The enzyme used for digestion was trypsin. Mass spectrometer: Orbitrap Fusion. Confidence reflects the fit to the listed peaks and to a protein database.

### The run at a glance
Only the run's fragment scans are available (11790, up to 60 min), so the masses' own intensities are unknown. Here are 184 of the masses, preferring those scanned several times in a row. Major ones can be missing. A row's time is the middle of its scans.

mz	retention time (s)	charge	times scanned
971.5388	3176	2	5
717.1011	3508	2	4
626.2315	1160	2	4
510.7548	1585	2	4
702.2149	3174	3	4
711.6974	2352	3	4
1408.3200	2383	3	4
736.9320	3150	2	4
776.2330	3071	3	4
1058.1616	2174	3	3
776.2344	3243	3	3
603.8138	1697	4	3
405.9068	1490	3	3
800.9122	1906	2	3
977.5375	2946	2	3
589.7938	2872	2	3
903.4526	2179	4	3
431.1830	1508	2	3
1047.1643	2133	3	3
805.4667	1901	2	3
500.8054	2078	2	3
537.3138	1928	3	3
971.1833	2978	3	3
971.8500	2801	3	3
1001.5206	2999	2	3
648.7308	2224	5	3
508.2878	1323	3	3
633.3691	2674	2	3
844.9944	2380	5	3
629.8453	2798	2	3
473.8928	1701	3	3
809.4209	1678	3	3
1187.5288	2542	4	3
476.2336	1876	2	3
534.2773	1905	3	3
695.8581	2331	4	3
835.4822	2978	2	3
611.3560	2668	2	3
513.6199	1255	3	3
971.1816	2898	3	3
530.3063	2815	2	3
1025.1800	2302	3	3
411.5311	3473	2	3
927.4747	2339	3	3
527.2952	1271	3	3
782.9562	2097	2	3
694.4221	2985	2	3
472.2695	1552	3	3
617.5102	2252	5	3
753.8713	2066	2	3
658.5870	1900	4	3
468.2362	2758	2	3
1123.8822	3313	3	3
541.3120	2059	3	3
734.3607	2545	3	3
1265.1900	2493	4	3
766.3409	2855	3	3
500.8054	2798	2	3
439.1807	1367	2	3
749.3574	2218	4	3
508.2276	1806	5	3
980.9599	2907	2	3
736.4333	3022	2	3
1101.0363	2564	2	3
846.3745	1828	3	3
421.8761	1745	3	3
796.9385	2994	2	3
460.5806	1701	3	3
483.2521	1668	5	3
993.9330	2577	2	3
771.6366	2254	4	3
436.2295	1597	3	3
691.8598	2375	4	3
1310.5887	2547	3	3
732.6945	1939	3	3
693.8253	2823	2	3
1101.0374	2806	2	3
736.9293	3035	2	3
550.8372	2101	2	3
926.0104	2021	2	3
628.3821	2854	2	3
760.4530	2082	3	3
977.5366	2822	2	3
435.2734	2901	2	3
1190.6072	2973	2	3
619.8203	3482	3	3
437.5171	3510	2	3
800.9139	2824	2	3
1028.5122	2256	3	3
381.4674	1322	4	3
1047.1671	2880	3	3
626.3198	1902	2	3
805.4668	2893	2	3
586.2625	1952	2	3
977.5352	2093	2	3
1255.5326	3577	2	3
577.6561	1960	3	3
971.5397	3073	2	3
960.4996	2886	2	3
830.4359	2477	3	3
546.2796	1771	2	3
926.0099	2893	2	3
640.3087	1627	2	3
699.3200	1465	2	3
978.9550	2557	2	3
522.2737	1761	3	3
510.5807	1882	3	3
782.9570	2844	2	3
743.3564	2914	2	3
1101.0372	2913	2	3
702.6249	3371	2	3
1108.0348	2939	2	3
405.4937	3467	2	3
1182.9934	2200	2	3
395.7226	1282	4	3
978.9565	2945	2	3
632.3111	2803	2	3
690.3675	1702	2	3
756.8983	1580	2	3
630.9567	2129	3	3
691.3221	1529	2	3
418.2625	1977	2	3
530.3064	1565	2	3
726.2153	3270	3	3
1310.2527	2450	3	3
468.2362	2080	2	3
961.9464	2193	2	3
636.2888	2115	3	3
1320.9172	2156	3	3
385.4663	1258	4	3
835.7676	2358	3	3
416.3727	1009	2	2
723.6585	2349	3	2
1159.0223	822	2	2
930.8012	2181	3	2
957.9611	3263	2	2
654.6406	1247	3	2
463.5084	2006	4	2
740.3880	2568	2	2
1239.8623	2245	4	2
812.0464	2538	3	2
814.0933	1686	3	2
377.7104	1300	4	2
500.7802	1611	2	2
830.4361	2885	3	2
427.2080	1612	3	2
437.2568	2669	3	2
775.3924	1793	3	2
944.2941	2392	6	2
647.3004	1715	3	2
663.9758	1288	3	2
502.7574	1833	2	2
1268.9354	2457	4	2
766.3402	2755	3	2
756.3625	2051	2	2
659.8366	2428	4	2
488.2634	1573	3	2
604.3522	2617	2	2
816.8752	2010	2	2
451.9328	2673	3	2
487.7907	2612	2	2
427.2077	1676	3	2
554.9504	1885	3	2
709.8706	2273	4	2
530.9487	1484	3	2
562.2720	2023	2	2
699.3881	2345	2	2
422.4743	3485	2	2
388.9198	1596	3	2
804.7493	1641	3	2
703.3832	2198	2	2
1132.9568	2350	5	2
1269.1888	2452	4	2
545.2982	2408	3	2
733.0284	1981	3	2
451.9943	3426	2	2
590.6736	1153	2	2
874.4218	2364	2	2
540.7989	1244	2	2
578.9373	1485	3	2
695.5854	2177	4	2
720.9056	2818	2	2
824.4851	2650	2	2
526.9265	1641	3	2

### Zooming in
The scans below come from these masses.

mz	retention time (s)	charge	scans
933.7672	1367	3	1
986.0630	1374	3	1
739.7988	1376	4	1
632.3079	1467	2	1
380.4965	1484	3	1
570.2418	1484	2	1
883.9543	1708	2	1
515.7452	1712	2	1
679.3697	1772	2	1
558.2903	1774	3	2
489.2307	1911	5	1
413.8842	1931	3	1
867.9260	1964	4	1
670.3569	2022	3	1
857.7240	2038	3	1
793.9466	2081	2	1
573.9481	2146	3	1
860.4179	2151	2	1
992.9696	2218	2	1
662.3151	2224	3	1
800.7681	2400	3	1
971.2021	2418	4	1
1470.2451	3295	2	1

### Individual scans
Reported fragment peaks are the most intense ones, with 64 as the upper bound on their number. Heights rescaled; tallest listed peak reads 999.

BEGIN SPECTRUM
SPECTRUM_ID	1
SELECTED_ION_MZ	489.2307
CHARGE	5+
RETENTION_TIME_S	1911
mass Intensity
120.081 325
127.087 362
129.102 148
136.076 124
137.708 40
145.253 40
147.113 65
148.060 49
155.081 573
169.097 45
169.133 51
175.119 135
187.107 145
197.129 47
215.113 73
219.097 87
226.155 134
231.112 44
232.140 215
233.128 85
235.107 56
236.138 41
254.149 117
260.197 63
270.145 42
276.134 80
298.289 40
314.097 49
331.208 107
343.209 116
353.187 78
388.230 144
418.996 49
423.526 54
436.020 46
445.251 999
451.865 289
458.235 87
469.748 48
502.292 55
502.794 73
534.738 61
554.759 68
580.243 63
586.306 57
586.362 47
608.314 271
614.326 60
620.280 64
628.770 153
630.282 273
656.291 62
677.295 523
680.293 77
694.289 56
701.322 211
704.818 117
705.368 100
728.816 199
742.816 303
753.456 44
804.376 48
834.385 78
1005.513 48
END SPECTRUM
Proposed peptides:
- GPVPPPMHHHHHGMGMPYGGVGR 90%
Explained peaks: 175.12 [y1+ +R], 232.14 [y2+ +G], 331.21 [y3+ +V], 388.23 [y4+ +G], 445.25 [y5+ +G], 608.31 [y6+ +Y], 705.37 [y7+ +P], 353.19 [y7++], 155.08 [b2+ +GP], 254.15 [b3+ +V], 215.11 [y2-NH3+], 236.14 [b3-H2O+], 127.09 [a2+], 226.16 [a3+], 169.13 [int PV-CO], 197.13 [int PV], 136.08 [imm Y]

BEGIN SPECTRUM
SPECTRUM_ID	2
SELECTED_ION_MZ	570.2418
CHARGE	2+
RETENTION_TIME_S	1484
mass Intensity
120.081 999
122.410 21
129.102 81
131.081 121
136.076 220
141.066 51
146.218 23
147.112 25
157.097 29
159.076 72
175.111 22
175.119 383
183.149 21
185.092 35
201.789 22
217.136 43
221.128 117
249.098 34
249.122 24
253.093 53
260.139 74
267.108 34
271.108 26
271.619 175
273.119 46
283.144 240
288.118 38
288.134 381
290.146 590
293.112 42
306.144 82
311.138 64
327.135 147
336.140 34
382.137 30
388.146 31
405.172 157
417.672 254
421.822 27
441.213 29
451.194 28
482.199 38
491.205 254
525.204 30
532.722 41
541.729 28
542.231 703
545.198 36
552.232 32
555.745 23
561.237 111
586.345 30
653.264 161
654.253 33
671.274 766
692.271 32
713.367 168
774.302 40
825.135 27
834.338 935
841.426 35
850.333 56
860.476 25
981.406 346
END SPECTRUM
Proposed peptides:
- GTFYEHDDR 99%
Explained peaks: 175.12 [y1+ +R], 290.15 [y2+ +D], 405.17 [y3+ +D], 542.23 [y4+ +H], 271.62 [y4++], 671.27 [y5+ +E], 336.14 [y5++], 834.34 [y6+ +Y], 417.67 [y6++], 981.41 [y7+ +F], 491.21 [y7++], 541.73 [y8++ +T], 159.08 [b2+ +GT], 306.14 [b3+ +F], 850.33 [b7+], 273.12 [y2-NH3+], 388.15 [y3-NH3+], 525.20 [y4-NH3+], 653.26 [y5-H2O+], 654.25 [y5-NH3+], 327.14 [y5-H2O++], 482.20 [y7-H2O++], 532.72 [y8-H2O++], 141.07 [b2-H2O+], 288.13 [b3-H2O+], 451.19 [b4-H2O+], 131.08 [a2+], 561.24 [precursor-H2O++], 221.13 [int TF-CO], 249.10 [int EH-H2O], 249.12 [int TF], 253.09 [int HD], 267.11 [int EH], 283.14 [int FY-CO], 293.11 [int YE], 311.14 [int FY], 382.14 [int EHD], 545.20 [int YEHD], 120.08 [imm F], 136.08 [imm Y]

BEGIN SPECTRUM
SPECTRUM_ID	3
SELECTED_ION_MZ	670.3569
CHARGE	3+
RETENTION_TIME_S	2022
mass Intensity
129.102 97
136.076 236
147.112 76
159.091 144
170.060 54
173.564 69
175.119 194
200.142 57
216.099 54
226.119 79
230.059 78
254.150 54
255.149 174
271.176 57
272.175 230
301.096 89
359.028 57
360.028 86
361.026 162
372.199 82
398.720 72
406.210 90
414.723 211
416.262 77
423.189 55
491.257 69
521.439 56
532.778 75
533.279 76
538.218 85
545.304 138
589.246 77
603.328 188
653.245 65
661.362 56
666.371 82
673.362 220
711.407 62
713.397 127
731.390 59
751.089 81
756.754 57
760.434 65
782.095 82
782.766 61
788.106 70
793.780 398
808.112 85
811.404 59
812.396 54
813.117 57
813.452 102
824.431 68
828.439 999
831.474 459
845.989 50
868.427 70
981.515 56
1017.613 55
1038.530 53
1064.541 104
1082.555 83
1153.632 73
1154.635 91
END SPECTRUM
Proposed peptides:
- SQRPTGPSGLTVPQSPMLR 99%
Explained peaks: 175.12 [y1+ +R], 603.33 [y5+], 731.39 [y6+ +Q], 828.44 [y7+ +P], 414.72 [y7++], 216.10 [b2+ +SQ], 372.20 [b3+ +R], 811.40 [b8+], 406.21 [b8++], 868.43 [b9+ +G], 981.52 [b10+ +L], 491.26 [b10++], 1082.56 [b11+ +T], 271.18 [y2-NH3+], 1064.54 [b11-H2O+], 532.78 [b11-H2O++], 533.28 [b11-H2O++ M+1]

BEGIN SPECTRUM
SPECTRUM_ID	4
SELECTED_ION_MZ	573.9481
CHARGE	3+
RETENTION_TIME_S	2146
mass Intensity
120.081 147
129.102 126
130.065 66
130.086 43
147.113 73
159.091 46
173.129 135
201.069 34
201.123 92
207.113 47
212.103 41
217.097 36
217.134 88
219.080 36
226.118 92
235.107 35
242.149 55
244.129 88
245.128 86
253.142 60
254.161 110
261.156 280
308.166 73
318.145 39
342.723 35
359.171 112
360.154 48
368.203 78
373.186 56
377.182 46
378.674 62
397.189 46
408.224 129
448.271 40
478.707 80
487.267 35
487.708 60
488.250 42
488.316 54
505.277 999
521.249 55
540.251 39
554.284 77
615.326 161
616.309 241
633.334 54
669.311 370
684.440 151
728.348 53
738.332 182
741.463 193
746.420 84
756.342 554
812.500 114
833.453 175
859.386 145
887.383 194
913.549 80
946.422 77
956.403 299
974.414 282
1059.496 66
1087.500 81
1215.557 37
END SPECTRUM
Proposed peptides:
- RPNWDSMSLQPFNK 99%
Explained peaks: 147.11 [y1+ +K], 261.16 [y2+ +N], 408.22 [y3+ +F], 505.28 [y4+ +P], 253.14 [y4++], 633.33 [y5+ +Q], 746.42 [y6+ +L], 833.45 [y7+ +S], 254.16 [b2+ +RP], 368.20 [b3+ +N], 554.28 [b4+ +W], 669.31 [b5+ +D], 756.34 [b6+ +S], 378.67 [b6++], 887.38 [b7+ +M], 974.41 [b8+ +S], 487.71 [b8++], 1087.50 [b9+ +L], 1215.56 [b10+ +Q], 129.10 [y1-H2O+], 130.09 [y1-NH3+], 244.13 [y2-NH3+], 487.27 [y4-H2O+], 488.25 [y4-NH3+], 616.31 [y5-NH3+], 738.33 [b6-H2O+], 956.40 [b8-H2O+], 478.71 [b8-H2O++], 728.35 [a6+], 859.39 [a7+], 946.42 [a8+], 1059.50 [a9+], 173.13 [int SL-CO], 201.07 [int SM-H2O], 201.12 [int SL], 212.10 [int PN], 217.13 [int PF-CO], 219.08 [int SM], 226.12 [int QP], 242.15 [int LQ], 245.13 [int PF], 359.17 [int PFN], 373.19 [int QPF], 120.08 [imm F], 159.09 [imm W]

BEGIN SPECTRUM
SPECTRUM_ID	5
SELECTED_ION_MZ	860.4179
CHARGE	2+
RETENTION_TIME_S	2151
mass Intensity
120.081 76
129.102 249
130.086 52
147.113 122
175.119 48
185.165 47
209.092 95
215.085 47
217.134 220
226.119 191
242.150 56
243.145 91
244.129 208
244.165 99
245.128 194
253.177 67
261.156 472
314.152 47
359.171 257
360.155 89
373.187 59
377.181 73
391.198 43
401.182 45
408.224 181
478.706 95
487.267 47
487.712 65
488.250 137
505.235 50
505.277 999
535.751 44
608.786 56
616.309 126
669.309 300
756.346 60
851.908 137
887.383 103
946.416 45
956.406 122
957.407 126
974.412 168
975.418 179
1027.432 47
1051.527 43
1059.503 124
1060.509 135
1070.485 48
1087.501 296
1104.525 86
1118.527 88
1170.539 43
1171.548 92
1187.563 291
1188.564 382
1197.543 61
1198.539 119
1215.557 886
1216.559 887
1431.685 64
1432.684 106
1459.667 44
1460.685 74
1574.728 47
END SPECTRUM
Same neutral mass as scan 4, in a different charge state and at about the same time. Recurring here: that scan's b8+, b8++, b9+, b10+, y1+, y2+, y3+ and y4+.
Proposed peptides:
- RPNWDSMSLQPFNK 99%
Explained peaks: 147.11 [y1+ +K], 261.16 [y2+ +N], 408.22 [y3+ +F], 505.28 [y4+ +P], 1051.53 [y9+], 669.31 [b5+], 756.35 [b6+ +S], 887.38 [b7+ +M], 974.41 [b8+ +S], 487.71 [b8++], 1087.50 [b9+ +L], 1215.56 [b10+ +Q], 1459.67 [b12+ +PF], 129.10 [y1-H2O+], 130.09 [y1-NH3+], 243.15 [y2-H2O+], 244.13 [y2-NH3+], 391.20 [y3-NH3+], 487.27 [y4-H2O+], 488.25 [y4-NH3+], 616.31 [y5-NH3+], 956.41 [b8-H2O+], 478.71 [b8-H2O++], 1197.54 [b10-H2O+], 1198.54 [b10-NH3+], 946.42 [a8+], 1059.50 [a9+], 1187.56 [a10+], 1431.69 [a12+], 851.91 [precursor-NH3++], 217.13 [int PF-CO], 226.12 [int QP], 242.15 [int LQ], 245.13 [int PF], 359.17 [int PFN], 373.19 [int QPF], 120.08 [imm F], 957.41 [b8-H2O+ M+1], 975.42 [b8+ M+1], 1060.51 [a9+ M+1], 1188.56 [a10+ M+1], 1216.56 [b10+ M+1], 1432.68 [a12+ M+1]

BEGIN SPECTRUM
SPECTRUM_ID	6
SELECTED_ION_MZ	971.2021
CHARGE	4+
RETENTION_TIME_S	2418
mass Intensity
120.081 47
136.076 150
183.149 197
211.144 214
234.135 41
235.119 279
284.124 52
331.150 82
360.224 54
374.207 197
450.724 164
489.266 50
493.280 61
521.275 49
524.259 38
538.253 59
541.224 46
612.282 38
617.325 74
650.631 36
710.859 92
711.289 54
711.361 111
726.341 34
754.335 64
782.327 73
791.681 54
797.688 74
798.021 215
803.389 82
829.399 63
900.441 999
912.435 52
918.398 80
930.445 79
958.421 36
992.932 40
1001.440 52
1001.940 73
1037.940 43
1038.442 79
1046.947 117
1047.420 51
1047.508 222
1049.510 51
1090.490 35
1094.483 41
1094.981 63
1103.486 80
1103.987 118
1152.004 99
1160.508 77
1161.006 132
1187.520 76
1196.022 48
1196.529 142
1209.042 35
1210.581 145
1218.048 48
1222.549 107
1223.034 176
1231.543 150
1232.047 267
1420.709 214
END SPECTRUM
Proposed peptides:
- HPNYGFITYETSQAAHDC[Carbamidomethyl]LNAAPLYFPGEGAEGGVK 90%
Explained peaks: 360.22 [y4+], 489.27 [y5+ +E], 617.33 [y7+ +GA], 803.39 [y9+ +GE], 900.44 [y10+ +P], 450.72 [y10++], 1047.51 [y11+ +F], 524.26 [y11++], 1210.58 [y12+ +Y], 1420.71 [y14+ +PL], 710.86 [y14++], 235.12 [b2+ +HP], 829.40 [b7+], 930.45 [b8+ +T], 1222.55 [b10+ +YE], 1046.95 [b18++], 1103.49 [b19++ +L], 1160.51 [b20++ +N], 1196.02 [b21++ +A], 797.69 [b21+++], 1231.54 [b22++ +A], 331.15 [b3-H2O+], 912.44 [b8-H2O+], 538.25 [b9-H2O++], 958.42 [b17-NH3++], 1037.94 [b18-H2O++], 1094.48 [b19-H2O++], 1094.98 [b19-NH3++], 1152.00 [b20-NH3++], 1187.52 [b21-NH3++], 1223.03 [b22-NH3++], 183.15 [int PL-CO], 211.14 [int PL], 284.12 [int PGE], 374.21 [int PLY], 521.28 [int PLYF], 541.22 [int PGEGAE], 120.08 [imm F], 136.08 [imm Y], 711.36 [y14++ M+1], 1038.44 [b18-H2O++ M+1], 1103.99 [b19++ M+1], 1161.01 [b20++ M+1], 1232.05 [b22++ M+1]

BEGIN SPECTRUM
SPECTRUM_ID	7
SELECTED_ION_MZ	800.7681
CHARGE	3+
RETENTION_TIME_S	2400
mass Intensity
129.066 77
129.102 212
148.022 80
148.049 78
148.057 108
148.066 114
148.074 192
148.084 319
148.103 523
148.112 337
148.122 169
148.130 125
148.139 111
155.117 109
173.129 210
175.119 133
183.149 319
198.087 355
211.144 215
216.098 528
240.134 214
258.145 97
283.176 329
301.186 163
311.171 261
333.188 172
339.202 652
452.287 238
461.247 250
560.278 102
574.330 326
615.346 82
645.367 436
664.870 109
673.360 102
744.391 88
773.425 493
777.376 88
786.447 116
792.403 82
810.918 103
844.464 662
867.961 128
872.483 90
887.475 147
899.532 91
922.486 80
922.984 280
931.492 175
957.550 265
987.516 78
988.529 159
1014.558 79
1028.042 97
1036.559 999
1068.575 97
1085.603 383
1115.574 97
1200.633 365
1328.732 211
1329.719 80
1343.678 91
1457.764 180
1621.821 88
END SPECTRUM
Proposed peptides:
- GASIPLQLYEKDQLAQALQSAR 99%
Explained peaks: 175.12 [y1+ +R], 333.19 [y3+ +SA], 461.25 [y4+ +Q], 574.33 [y5+ +L], 645.37 [y6+ +A], 773.43 [y7+ +Q], 844.46 [y8+ +A], 957.55 [y9+ +L], 1085.60 [y10+ +Q], 1200.63 [y11+ +D], 1328.73 [y12+ +K], 664.87 [y12++], 1457.76 [y13+ +E], 810.92 [y14++ +Y], 931.49 [y16++ +QL], 1036.56 [y18++ +PL], 129.07 [b2+ +GA], 216.10 [b3+ +S], 1068.58 [y10-NH3+], 922.49 [y16-H2O++], 922.98 [y16-NH3++], 1028.04 [y18-NH3++], 198.09 [b3-H2O+], 311.17 [b4-H2O+], 183.15 [int IP-CO], 211.14 [int IP], 240.13 [int EK-H2O], 258.15 [int EK], 339.20 [int PLQ], 452.29 [int IPLQ], 615.35 [int PLQLY], 744.39 [int PLQLYE]

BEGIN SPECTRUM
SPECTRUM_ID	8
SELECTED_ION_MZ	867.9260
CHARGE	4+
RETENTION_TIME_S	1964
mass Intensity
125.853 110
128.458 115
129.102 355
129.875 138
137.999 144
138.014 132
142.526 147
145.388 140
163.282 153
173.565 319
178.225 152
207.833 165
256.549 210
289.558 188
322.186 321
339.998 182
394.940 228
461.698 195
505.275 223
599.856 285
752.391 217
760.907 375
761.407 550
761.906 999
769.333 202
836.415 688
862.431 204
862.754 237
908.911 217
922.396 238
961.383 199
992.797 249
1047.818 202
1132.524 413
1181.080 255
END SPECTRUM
Proposed peptides:
- KNHLSIDGGQVKEDEHVASYKPIPESDGDFR at M+1 55%
Explained peaks: 322.19 [y2+ +FR], 922.40 [y8+], 461.70 [y8++], 1132.52 [y10+ +PI], 752.39 [b14-H2O++]

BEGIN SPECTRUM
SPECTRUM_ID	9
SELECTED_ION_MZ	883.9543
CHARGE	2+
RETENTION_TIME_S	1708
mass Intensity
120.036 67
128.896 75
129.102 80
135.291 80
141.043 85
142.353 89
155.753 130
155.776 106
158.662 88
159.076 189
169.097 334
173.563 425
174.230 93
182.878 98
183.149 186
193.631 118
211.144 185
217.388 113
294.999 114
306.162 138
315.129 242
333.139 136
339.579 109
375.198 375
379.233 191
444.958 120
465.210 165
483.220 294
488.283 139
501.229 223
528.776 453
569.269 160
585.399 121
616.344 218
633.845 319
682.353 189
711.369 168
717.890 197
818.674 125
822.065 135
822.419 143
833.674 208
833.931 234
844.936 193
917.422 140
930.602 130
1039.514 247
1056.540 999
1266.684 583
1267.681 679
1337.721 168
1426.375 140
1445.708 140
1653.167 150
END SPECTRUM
Proposed peptides:
- TGSSPAPLPSQQQINNK 99%
Explained peaks: 375.20 [y3+ +NNK], 488.28 [y4+ +I], 616.34 [y5+ +Q], 1056.54 [y9+], 528.78 [y9++], 1266.68 [y11+ +PL], 633.85 [y11++], 1337.72 [y12+ +A], 717.89 [y13++ +P], 159.08 [b2+ +TG], 333.14 [b4+ +SS], 501.23 [b6+ +PA], 711.37 [b8+ +PL], 129.10 [y1-H2O+], 1039.51 [y9-NH3+], 315.13 [b4-H2O+], 483.22 [b6-H2O+], 169.10 [int PA], 183.15 [int PL-CO], 211.14 [int PL], 379.23 [int PAPL], 569.27 [int PSQQQ], 682.35 [int PSQQQI], 1267.68 [y11+ M+1]

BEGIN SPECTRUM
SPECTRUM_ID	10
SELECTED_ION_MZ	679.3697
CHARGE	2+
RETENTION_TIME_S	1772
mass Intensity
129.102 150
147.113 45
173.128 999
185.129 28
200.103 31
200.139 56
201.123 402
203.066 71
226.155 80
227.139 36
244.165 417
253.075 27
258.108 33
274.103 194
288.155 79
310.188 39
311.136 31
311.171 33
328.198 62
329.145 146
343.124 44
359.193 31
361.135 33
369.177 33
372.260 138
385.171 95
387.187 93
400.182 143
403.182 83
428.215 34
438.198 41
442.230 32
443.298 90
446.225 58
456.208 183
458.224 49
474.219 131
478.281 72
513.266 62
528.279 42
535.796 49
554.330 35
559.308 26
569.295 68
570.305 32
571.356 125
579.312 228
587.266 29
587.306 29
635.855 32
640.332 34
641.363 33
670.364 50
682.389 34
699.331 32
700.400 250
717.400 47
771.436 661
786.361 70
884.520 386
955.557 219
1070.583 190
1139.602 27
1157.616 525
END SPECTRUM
Proposed peptides:
- SLSDALAEQAKPK 99%
Explained peaks: 147.11 [y1+ +K], 244.17 [y2+ +P], 372.26 [y3+ +K], 443.30 [y4+ +A], 571.36 [y5+ +Q], 700.40 [y6+ +E], 771.44 [y7+ +A], 884.52 [y8+ +L], 955.56 [y9+ +A], 478.28 [y9++], 1070.58 [y10+ +D], 535.80 [y10++], 1157.62 [y11+ +S], 579.31 [y11++], 635.86 [y12++ +L], 201.12 [b2+ +SL], 288.16 [b3+ +S], 403.18 [b4+ +D], 474.22 [b5+ +A], 587.31 [b6+ +L], 129.10 [y1-H2O+], 226.16 [y2-H2O+], 227.14 [y2-NH3+], 554.33 [y5-NH3+], 682.39 [y6-H2O+], 1139.60 [y11-H2O+], 570.31 [y11-H2O++], 385.17 [b4-H2O+], 456.21 [b5-H2O+], 569.30 [b6-H2O+], 640.33 [b7-H2O+], 173.13 [a2+], 446.23 [a5+], 559.31 [a6+], 670.36 [precursor-H2O++], 185.13 [int AL], 200.10 [int QA], 200.14 [int AK], 203.07 [int SD], 258.11 [int EQ], 274.10 [int SDA], 311.14 [int AEQ-H2O], 328.20 [int QAK], 329.15 [int AEQ], 387.19 [int LSDA], 400.18 [int AEQA], 442.23 [int LAEQ]

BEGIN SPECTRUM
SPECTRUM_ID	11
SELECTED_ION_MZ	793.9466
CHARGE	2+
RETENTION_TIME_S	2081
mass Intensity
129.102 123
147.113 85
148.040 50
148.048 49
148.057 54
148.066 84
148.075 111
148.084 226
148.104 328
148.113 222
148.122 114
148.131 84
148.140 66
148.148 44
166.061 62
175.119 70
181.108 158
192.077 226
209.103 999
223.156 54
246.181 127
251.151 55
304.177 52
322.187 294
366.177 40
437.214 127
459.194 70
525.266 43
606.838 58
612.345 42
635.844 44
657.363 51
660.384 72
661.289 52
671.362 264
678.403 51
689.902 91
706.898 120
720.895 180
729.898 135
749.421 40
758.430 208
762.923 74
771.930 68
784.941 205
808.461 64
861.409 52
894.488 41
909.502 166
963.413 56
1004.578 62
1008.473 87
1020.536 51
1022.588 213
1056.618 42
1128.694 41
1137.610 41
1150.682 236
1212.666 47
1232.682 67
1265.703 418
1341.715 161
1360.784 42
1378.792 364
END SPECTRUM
Proposed peptides: unknown

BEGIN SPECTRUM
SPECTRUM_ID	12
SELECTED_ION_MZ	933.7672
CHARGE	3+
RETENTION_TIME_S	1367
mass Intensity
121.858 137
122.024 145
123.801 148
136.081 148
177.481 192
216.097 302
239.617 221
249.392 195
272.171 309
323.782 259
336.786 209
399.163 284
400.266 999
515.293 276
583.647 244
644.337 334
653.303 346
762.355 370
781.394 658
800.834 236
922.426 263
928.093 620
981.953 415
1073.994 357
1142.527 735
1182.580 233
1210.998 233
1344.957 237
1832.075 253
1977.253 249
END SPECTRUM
Proposed peptides:
- TNNSVHSVSNTSSQSSNSSIHEDKPR 90%
Explained peaks: 272.17 [y2+ +PR], 400.27 [y3+ +K], 515.29 [y4+ +D], 644.34 [y5+ +E], 781.39 [y6+ +H], 1182.58 [y10+], 1073.99 [y20++], 1142.53 [y21++ +H], 216.10 [b2+ +TN], 653.30 [b6+], 399.16 [b4-H2O+], 928.09 [precursor-NH3+++]

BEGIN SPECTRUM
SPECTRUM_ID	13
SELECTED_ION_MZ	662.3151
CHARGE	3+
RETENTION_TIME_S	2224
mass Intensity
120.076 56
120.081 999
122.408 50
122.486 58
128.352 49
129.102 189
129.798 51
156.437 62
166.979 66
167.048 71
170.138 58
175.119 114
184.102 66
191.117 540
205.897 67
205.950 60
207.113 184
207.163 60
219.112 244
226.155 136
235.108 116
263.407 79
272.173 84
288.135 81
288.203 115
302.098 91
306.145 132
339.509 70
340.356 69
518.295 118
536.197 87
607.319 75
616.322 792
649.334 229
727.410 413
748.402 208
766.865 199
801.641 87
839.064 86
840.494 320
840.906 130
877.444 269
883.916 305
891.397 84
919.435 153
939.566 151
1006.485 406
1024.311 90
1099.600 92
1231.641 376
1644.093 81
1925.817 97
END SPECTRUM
Proposed peptides:
- FASFGEDPKEEVMTLER 99%
Explained peaks: 175.12 [y1+ +R], 518.30 [y4+ +TLE], 649.33 [y5+ +M], 748.40 [y6+ +V], 877.44 [y7+ +E], 1006.49 [y8+ +E], 1231.64 [y10+ +PK], 616.32 [y10++], 766.87 [y13++ +GED], 883.92 [y15++ +SF], 919.44 [y16++ +A], 219.11 [b2+ +FA], 306.15 [b3+ +S], 607.32 [y10-H2O++], 288.14 [b3-H2O+], 191.12 [a2+], 207.11 [int SF-CO], 226.16 [int PK], 235.11 [int SF], 302.10 [int GED], 120.08 [imm F]

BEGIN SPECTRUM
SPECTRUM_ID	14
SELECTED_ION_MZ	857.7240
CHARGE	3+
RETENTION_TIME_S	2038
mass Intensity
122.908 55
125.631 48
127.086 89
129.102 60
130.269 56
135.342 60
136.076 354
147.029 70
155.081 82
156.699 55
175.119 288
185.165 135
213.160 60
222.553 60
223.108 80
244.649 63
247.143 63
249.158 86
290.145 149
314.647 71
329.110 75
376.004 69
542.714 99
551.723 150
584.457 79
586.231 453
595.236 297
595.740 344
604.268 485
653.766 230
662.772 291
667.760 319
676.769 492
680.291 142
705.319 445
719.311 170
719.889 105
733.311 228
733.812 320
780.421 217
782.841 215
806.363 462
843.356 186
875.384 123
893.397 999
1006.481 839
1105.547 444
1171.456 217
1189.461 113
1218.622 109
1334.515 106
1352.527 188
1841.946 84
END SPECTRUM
Proposed peptides:
- SHHGNFYSGDSYIVLSTTGEEDR 90%
Explained peaks: 175.12 [y1+ +R], 290.15 [y2+ +D], 680.29 [b6+], 843.36 [b7+ +Y], 551.72 [b10++ +SGD], 1189.46 [b11+ +S], 595.24 [b11++], 1352.53 [b12+ +Y], 676.77 [b12++], 733.31 [b13++ +I], 782.84 [b14++ +V], 542.71 [b10-H2O++], 1171.46 [b11-H2O+], 586.23 [b11-H2O++], 1334.52 [b12-H2O+], 667.76 [b12-H2O++], 136.08 [imm Y], 595.74 [b11++ M+1], 733.81 [b13++ M+1]

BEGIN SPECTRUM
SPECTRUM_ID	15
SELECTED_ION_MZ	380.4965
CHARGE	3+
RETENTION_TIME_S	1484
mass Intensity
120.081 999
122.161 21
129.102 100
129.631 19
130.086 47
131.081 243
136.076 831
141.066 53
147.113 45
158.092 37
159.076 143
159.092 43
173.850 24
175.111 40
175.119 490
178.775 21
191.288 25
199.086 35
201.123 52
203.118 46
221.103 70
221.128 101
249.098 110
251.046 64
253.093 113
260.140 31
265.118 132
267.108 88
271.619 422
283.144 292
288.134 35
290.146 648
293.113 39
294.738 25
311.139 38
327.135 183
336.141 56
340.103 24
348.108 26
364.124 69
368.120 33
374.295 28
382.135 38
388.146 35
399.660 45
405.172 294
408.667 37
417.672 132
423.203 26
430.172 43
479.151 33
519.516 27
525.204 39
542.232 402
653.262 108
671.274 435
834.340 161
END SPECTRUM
The same neutral mass as scan 2, at another charge and at about the same time. The peaks in common include scan 2's y2+, y3+, y4+, y4++, y5+, y5++, y6+ and y6++.
Proposed peptides:
- GTFYEHDDR 99%
Explained peaks: 175.12 [y1+ +R], 290.15 [y2+ +D], 405.17 [y3+ +D], 542.23 [y4+ +H], 271.62 [y4++], 671.27 [y5+ +E], 336.14 [y5++], 834.34 [y6+ +Y], 417.67 [y6++], 159.08 [b2+ +GT], 158.09 [y1-NH3+], 388.15 [y3-NH3+], 525.20 [y4-NH3+], 653.26 [y5-H2O+], 327.14 [y5-H2O++], 408.67 [y6-H2O++], 141.07 [b2-H2O+], 288.13 [b3-H2O+], 131.08 [a2+], 249.10 [int EH-H2O], 253.09 [int HD], 265.12 [int YE-CO], 267.11 [int EH], 283.14 [int FY-CO], 293.11 [int YE], 311.14 [int FY], 364.12 [int EHD-H2O], 368.12 [int HDD], 382.14 [int EHD], 430.17 [int YEH], 120.08 [imm F], 136.08 [imm Y]

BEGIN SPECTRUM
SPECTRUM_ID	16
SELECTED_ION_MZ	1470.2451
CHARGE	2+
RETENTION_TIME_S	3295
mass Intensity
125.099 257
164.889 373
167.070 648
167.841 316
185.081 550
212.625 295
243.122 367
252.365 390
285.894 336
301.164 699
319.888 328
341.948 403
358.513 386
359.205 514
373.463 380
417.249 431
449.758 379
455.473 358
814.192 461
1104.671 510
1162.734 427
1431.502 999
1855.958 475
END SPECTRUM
Proposed peptides: unassigned

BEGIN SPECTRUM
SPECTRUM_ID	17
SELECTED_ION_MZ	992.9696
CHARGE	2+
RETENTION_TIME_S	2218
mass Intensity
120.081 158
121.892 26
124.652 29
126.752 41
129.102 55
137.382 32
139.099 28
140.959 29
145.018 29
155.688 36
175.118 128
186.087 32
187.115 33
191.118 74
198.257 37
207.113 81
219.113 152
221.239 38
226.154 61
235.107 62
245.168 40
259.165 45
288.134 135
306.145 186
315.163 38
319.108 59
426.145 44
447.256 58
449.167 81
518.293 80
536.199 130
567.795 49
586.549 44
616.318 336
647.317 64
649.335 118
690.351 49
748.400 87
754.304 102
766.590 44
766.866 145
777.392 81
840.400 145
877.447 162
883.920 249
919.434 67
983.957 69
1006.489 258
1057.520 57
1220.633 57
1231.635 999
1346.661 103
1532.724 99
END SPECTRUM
The same neutral mass as scan 13, in a different charge state and at about the same time. Recurring here: scan 13's y6+, y7+, y8+, y10+, y10++, y13++, y15++ and y16++.
Proposed peptides:
- FASFGEDPKEEVMTLER 99%
Explained peaks: 175.12 [y1+ +R], 518.29 [y4+ +TLE], 649.34 [y5+ +M], 748.40 [y6+ +V], 877.45 [y7+ +E], 1006.49 [y8+ +E], 567.80 [y9++ +K], 1231.64 [y10+ +P], 616.32 [y10++], 1346.66 [y11+ +D], 1532.72 [y13+ +GE], 766.87 [y13++], 840.40 [y14++ +F], 883.92 [y15++ +S], 919.43 [y16++ +A], 219.11 [b2+ +FA], 306.15 [b3+ +S], 754.30 [b7+], 288.13 [b3-H2O+], 191.12 [a2+], 983.96 [precursor-H2O++], 207.11 [int SF-CO], 226.15 [int PK], 235.11 [int SF], 449.17 [int FGED], 120.08 [imm F]

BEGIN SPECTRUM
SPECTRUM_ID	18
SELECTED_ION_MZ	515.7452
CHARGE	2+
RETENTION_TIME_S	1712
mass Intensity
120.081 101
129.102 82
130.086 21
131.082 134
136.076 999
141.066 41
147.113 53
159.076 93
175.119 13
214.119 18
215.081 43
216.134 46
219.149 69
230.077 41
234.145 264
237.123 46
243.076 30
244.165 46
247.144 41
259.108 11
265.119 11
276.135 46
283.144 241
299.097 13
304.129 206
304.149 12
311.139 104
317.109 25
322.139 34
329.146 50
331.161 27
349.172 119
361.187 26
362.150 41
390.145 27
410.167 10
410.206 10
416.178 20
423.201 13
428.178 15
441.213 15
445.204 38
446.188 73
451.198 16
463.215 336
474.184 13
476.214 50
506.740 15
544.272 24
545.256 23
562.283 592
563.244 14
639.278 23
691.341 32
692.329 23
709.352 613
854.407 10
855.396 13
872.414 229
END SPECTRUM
Proposed peptides:
- GTYFVNDSK 99%
Explained peaks: 147.11 [y1+ +K], 234.15 [y2+ +S], 349.17 [y3+ +D], 463.22 [y4+ +N], 562.28 [y5+ +V], 709.35 [y6+ +F], 872.41 [y7+ +Y], 159.08 [b2+ +GT], 322.14 [b3+ +Y], 129.10 [y1-H2O+], 130.09 [y1-NH3+], 216.13 [y2-H2O+], 331.16 [y3-H2O+], 445.20 [y4-H2O+], 446.19 [y4-NH3+], 544.27 [y5-H2O+], 545.26 [y5-NH3+], 691.34 [y6-H2O+], 692.33 [y6-NH3+], 854.41 [y7-H2O+], 855.40 [y7-NH3+], 141.07 [b2-H2O+], 304.13 [b3-H2O+], 451.20 [b4-H2O+], 131.08 [a2+], 506.74 [precursor-H2O++], 214.12 [int VN], 219.15 [int FV-CO], 230.08 [int ND], 237.12 [int TY-CO], 247.14 [int FV], 265.12 [int TY], 283.14 [int YF-CO], 299.10 [int NDS-H2O], 311.14 [int YF], 317.11 [int NDS], 329.15 [int VND], 361.19 [int FVN], 410.21 [int YFV], 416.18 [int VNDS], 476.21 [int FVND], 120.08 [imm F], 136.08 [imm Y]

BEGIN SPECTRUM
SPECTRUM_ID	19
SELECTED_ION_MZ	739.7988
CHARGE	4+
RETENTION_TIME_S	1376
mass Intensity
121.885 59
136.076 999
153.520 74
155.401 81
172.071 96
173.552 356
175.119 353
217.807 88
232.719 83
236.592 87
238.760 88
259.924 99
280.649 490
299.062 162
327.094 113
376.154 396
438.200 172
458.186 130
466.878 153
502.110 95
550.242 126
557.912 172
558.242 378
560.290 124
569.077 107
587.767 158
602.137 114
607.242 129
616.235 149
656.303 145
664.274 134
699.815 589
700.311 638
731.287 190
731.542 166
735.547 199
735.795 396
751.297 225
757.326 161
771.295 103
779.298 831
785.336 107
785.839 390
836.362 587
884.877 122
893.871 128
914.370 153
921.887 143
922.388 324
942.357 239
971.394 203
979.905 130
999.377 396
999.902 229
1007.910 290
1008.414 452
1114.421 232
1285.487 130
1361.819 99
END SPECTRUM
Proposed peptides:
- GDDRDGYYGNGDTGDSHQQNEN[Deamidated]GGRDR 95%
Explained peaks: 175.12 [y1+ +R], 560.29 [y5+], 280.65 [y5++], 587.77 [y10++], 656.30 [y11++ +H], 699.82 [y12++ +S], 466.88 [y12+++], 757.33 [y13++ +D], 785.84 [y14++ +G], 836.36 [y15++ +T], 557.91 [y15+++], 893.87 [y16++ +D], 922.39 [y17++ +G], 1007.91 [y19++ +GN], 616.24 [b6+], 779.30 [b7+ +Y], 942.36 [b8+ +Y], 999.38 [b9+ +G], 1285.49 [b12+ +NGD], 884.88 [y16-H2O++], 914.37 [a8+], 971.39 [a9+], 735.55 [precursor-NH3++++], 172.07 [int GN], 136.08 [imm Y], 700.31 [y12++ M+1], 735.80 [precursor-NH3++++ M+1], 1008.41 [y19++ M+1]

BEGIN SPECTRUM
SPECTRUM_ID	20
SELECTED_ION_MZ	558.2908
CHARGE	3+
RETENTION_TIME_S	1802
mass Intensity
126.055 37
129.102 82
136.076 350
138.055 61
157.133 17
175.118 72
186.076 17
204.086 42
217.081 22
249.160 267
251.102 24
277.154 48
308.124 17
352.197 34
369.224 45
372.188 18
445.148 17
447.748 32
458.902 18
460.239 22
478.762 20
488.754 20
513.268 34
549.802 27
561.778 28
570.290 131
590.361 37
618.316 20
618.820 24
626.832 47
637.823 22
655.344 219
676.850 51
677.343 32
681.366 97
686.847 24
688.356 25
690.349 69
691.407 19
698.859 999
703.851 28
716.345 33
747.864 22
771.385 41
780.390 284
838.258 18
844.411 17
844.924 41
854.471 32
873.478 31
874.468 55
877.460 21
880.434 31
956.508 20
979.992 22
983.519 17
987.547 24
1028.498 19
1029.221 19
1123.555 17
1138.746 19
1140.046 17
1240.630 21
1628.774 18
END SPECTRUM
Proposed peptides:
- LYSGLNMGRPNTPPR 99%
Explained peaks: 175.12 [y1+ +R], 369.22 [y3+ +PP], 681.37 [y6+ +PNT], 447.75 [y8++ +GR], 513.27 [y9++ +M], 570.29 [y10++ +N], 626.83 [y11++ +L], 655.34 [y12++ +G], 698.86 [y13++ +S], 780.39 [y14++ +Y], 277.15 [b2+ +LY], 352.20 [y3-NH3+], 877.46 [y8-NH3+], 561.78 [y10-NH3++], 618.32 [y11-NH3++], 690.35 [y13-NH3++], 771.39 [y14-H2O++], 249.16 [a2+], 251.10 [int YS], 308.12 [int YSG], 372.19 [int SGLN], 136.08 [imm Y], 618.82 [y11-NH3++ M+1]

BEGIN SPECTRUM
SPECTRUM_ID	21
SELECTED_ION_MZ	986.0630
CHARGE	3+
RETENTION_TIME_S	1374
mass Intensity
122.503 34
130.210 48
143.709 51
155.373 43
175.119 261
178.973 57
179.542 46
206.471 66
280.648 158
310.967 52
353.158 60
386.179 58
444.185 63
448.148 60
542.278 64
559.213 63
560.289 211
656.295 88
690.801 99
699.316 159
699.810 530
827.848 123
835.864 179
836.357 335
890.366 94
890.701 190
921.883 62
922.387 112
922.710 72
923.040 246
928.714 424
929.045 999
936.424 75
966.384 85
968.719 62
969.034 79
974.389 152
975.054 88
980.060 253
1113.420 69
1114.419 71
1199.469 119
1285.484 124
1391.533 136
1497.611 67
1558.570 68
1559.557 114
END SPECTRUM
The same neutral mass as scan 19, in a different charge state and at about the same time. Shared peaks include scan 19's b12+, y1+, y5+, y5++, y11++, y12++, y15++ and y17++.
Proposed peptides:
- GDDRDGYYGNGDTGDSHQQNEN[Deamidated]GGRDR 90%
Explained peaks: 175.12 [y1+ +R], 560.29 [y5+], 280.65 [y5++], 656.30 [y11++], 699.81 [y12++ +S], 836.36 [y15++ +TGD], 922.39 [y17++ +GD], 890.37 [y24+++], 928.71 [y25+++ +D], 444.19 [b4+], 559.21 [b5+ +D], 1113.42 [b10+], 1285.48 [b12+ +GD], 1558.57 [b15+ +TGD], 1391.53 [b26++], 542.28 [y5-H2O+], 690.80 [y12-H2O++], 827.85 [y15-NH3++], 980.06 [precursor-H2O+++], 353.16 [int SHQ], 386.18 [int N[Deamidated]GGR], 890.70 [y24+++ M+1], 929.05 [y25+++ M+1], 1114.42 [b10+ M+1]

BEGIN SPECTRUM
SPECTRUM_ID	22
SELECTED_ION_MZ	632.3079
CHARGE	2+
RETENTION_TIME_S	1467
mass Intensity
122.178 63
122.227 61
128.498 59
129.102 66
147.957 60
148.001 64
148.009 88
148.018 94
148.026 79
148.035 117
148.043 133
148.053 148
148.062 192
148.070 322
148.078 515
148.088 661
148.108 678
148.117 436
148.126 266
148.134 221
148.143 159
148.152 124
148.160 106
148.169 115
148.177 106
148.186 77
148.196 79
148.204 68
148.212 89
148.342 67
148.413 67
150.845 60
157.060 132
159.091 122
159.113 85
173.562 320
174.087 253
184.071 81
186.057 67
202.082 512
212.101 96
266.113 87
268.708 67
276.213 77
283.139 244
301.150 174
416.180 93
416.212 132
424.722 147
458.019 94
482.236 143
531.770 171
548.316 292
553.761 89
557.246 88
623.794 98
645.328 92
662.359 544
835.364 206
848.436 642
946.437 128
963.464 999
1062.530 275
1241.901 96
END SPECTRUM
Proposed peptides:
- NSVDWNGSTRK 99%
Explained peaks: 548.32 [y5+], 662.36 [y6+ +N], 848.44 [y7+ +W], 424.72 [y7++], 963.46 [y8+ +D], 482.24 [y8++], 1062.53 [y9+ +V], 531.77 [y9++], 202.08 [b2+ +NS], 301.15 [b3+ +V], 416.18 [b4+ +D], 129.10 [y1-H2O+], 645.33 [y6-NH3+], 416.21 [y7-NH3++], 946.44 [y8-NH3+], 184.07 [b2-H2O+], 283.14 [b3-H2O+], 174.09 [a2+], 623.79 [precursor-NH3++], 159.09 [imm W]

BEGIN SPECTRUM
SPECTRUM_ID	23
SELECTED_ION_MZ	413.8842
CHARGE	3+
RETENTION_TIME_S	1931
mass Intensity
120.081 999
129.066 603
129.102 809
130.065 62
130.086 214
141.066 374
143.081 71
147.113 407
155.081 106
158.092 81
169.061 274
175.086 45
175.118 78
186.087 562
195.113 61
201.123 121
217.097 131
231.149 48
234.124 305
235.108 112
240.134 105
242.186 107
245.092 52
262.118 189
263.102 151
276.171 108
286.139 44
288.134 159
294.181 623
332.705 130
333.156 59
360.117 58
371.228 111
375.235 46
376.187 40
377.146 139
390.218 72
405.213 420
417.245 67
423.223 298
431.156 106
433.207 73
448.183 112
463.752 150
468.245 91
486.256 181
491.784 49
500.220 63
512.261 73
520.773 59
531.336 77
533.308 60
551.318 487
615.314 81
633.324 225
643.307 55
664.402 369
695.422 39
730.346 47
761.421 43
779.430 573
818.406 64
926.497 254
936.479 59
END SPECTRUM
Proposed peptides:
- GAANFDIKEFK 99%
Explained peaks: 147.11 [y1+ +K], 294.18 [y2+ +F], 423.22 [y3+ +E], 551.32 [y4+ +K], 664.40 [y5+ +I], 332.71 [y5++], 779.43 [y6+ +D], 390.22 [y6++], 926.50 [y7+ +F], 463.75 [y7++], 520.77 [y8++ +N], 129.07 [b2+ +GA], 129.10 [y1-H2O+], 130.09 [y1-NH3+], 276.17 [y2-H2O+], 405.21 [y3-H2O+], 533.31 [y4-H2O+], 761.42 [y6-H2O+], 512.26 [y8-NH3++], 143.08 [int AA], 158.09 [int AN-CO], 186.09 [int AN], 234.12 [int NF-CO], 235.11 [int FD-CO], 242.19 [int IK], 262.12 [int NF], 263.10 [int FD], 333.16 [int ANF], 371.23 [int IKE], 376.19 [int FDI], 377.15 [int NFD], 448.18 [int ANFD], 486.26 [int DIKE], 120.08 [imm F]

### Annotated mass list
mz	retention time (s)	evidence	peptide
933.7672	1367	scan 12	TNNSVHSVSNTSSQSSNSSIHEDKPR
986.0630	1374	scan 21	GDDRDGYYGNGDTGDSHQQNEN[Deamidated]GGRDR
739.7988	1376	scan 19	GDDRDGYYGNGDTGDSHQQNEN[Deamidated]GGRDR
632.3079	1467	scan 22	NSVDWNGSTRK
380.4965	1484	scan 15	GTFYEHDDR
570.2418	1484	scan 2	GTFYEHDDR
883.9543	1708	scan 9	TGSSPAPLPSQQQINNK
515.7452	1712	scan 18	GTYFVNDSK
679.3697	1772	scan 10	SLSDALAEQAKPK
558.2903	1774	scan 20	LYSGLNMGRPNTPPR
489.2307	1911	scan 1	GPVPPPMHHHHHGMGMPYGGVGR
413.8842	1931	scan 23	GAANFDIKEFK
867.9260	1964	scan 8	KNHLSIDGGQVKEDEHVASYKPIPESDGDFR at M+1 (uncertain)
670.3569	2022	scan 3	SQRPTGPSGLTVPQSPMLR
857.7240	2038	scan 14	SHHGNFYSGDSYIVLSTTGEEDR
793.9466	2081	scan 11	unknown
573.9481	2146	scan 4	RPNWDSMSLQPFNK
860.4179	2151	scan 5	RPNWDSMSLQPFNK
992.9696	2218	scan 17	FASFGEDPKEEVMTLER
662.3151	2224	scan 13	FASFGEDPKEEVMTLER
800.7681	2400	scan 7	GASIPLQLYEKDQLAQALQSAR
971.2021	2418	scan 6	HPNYGFITYETSQAAHDC[Carbamidomethyl]LNAAPLYFPGEGAEGGVK
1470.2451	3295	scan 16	unknown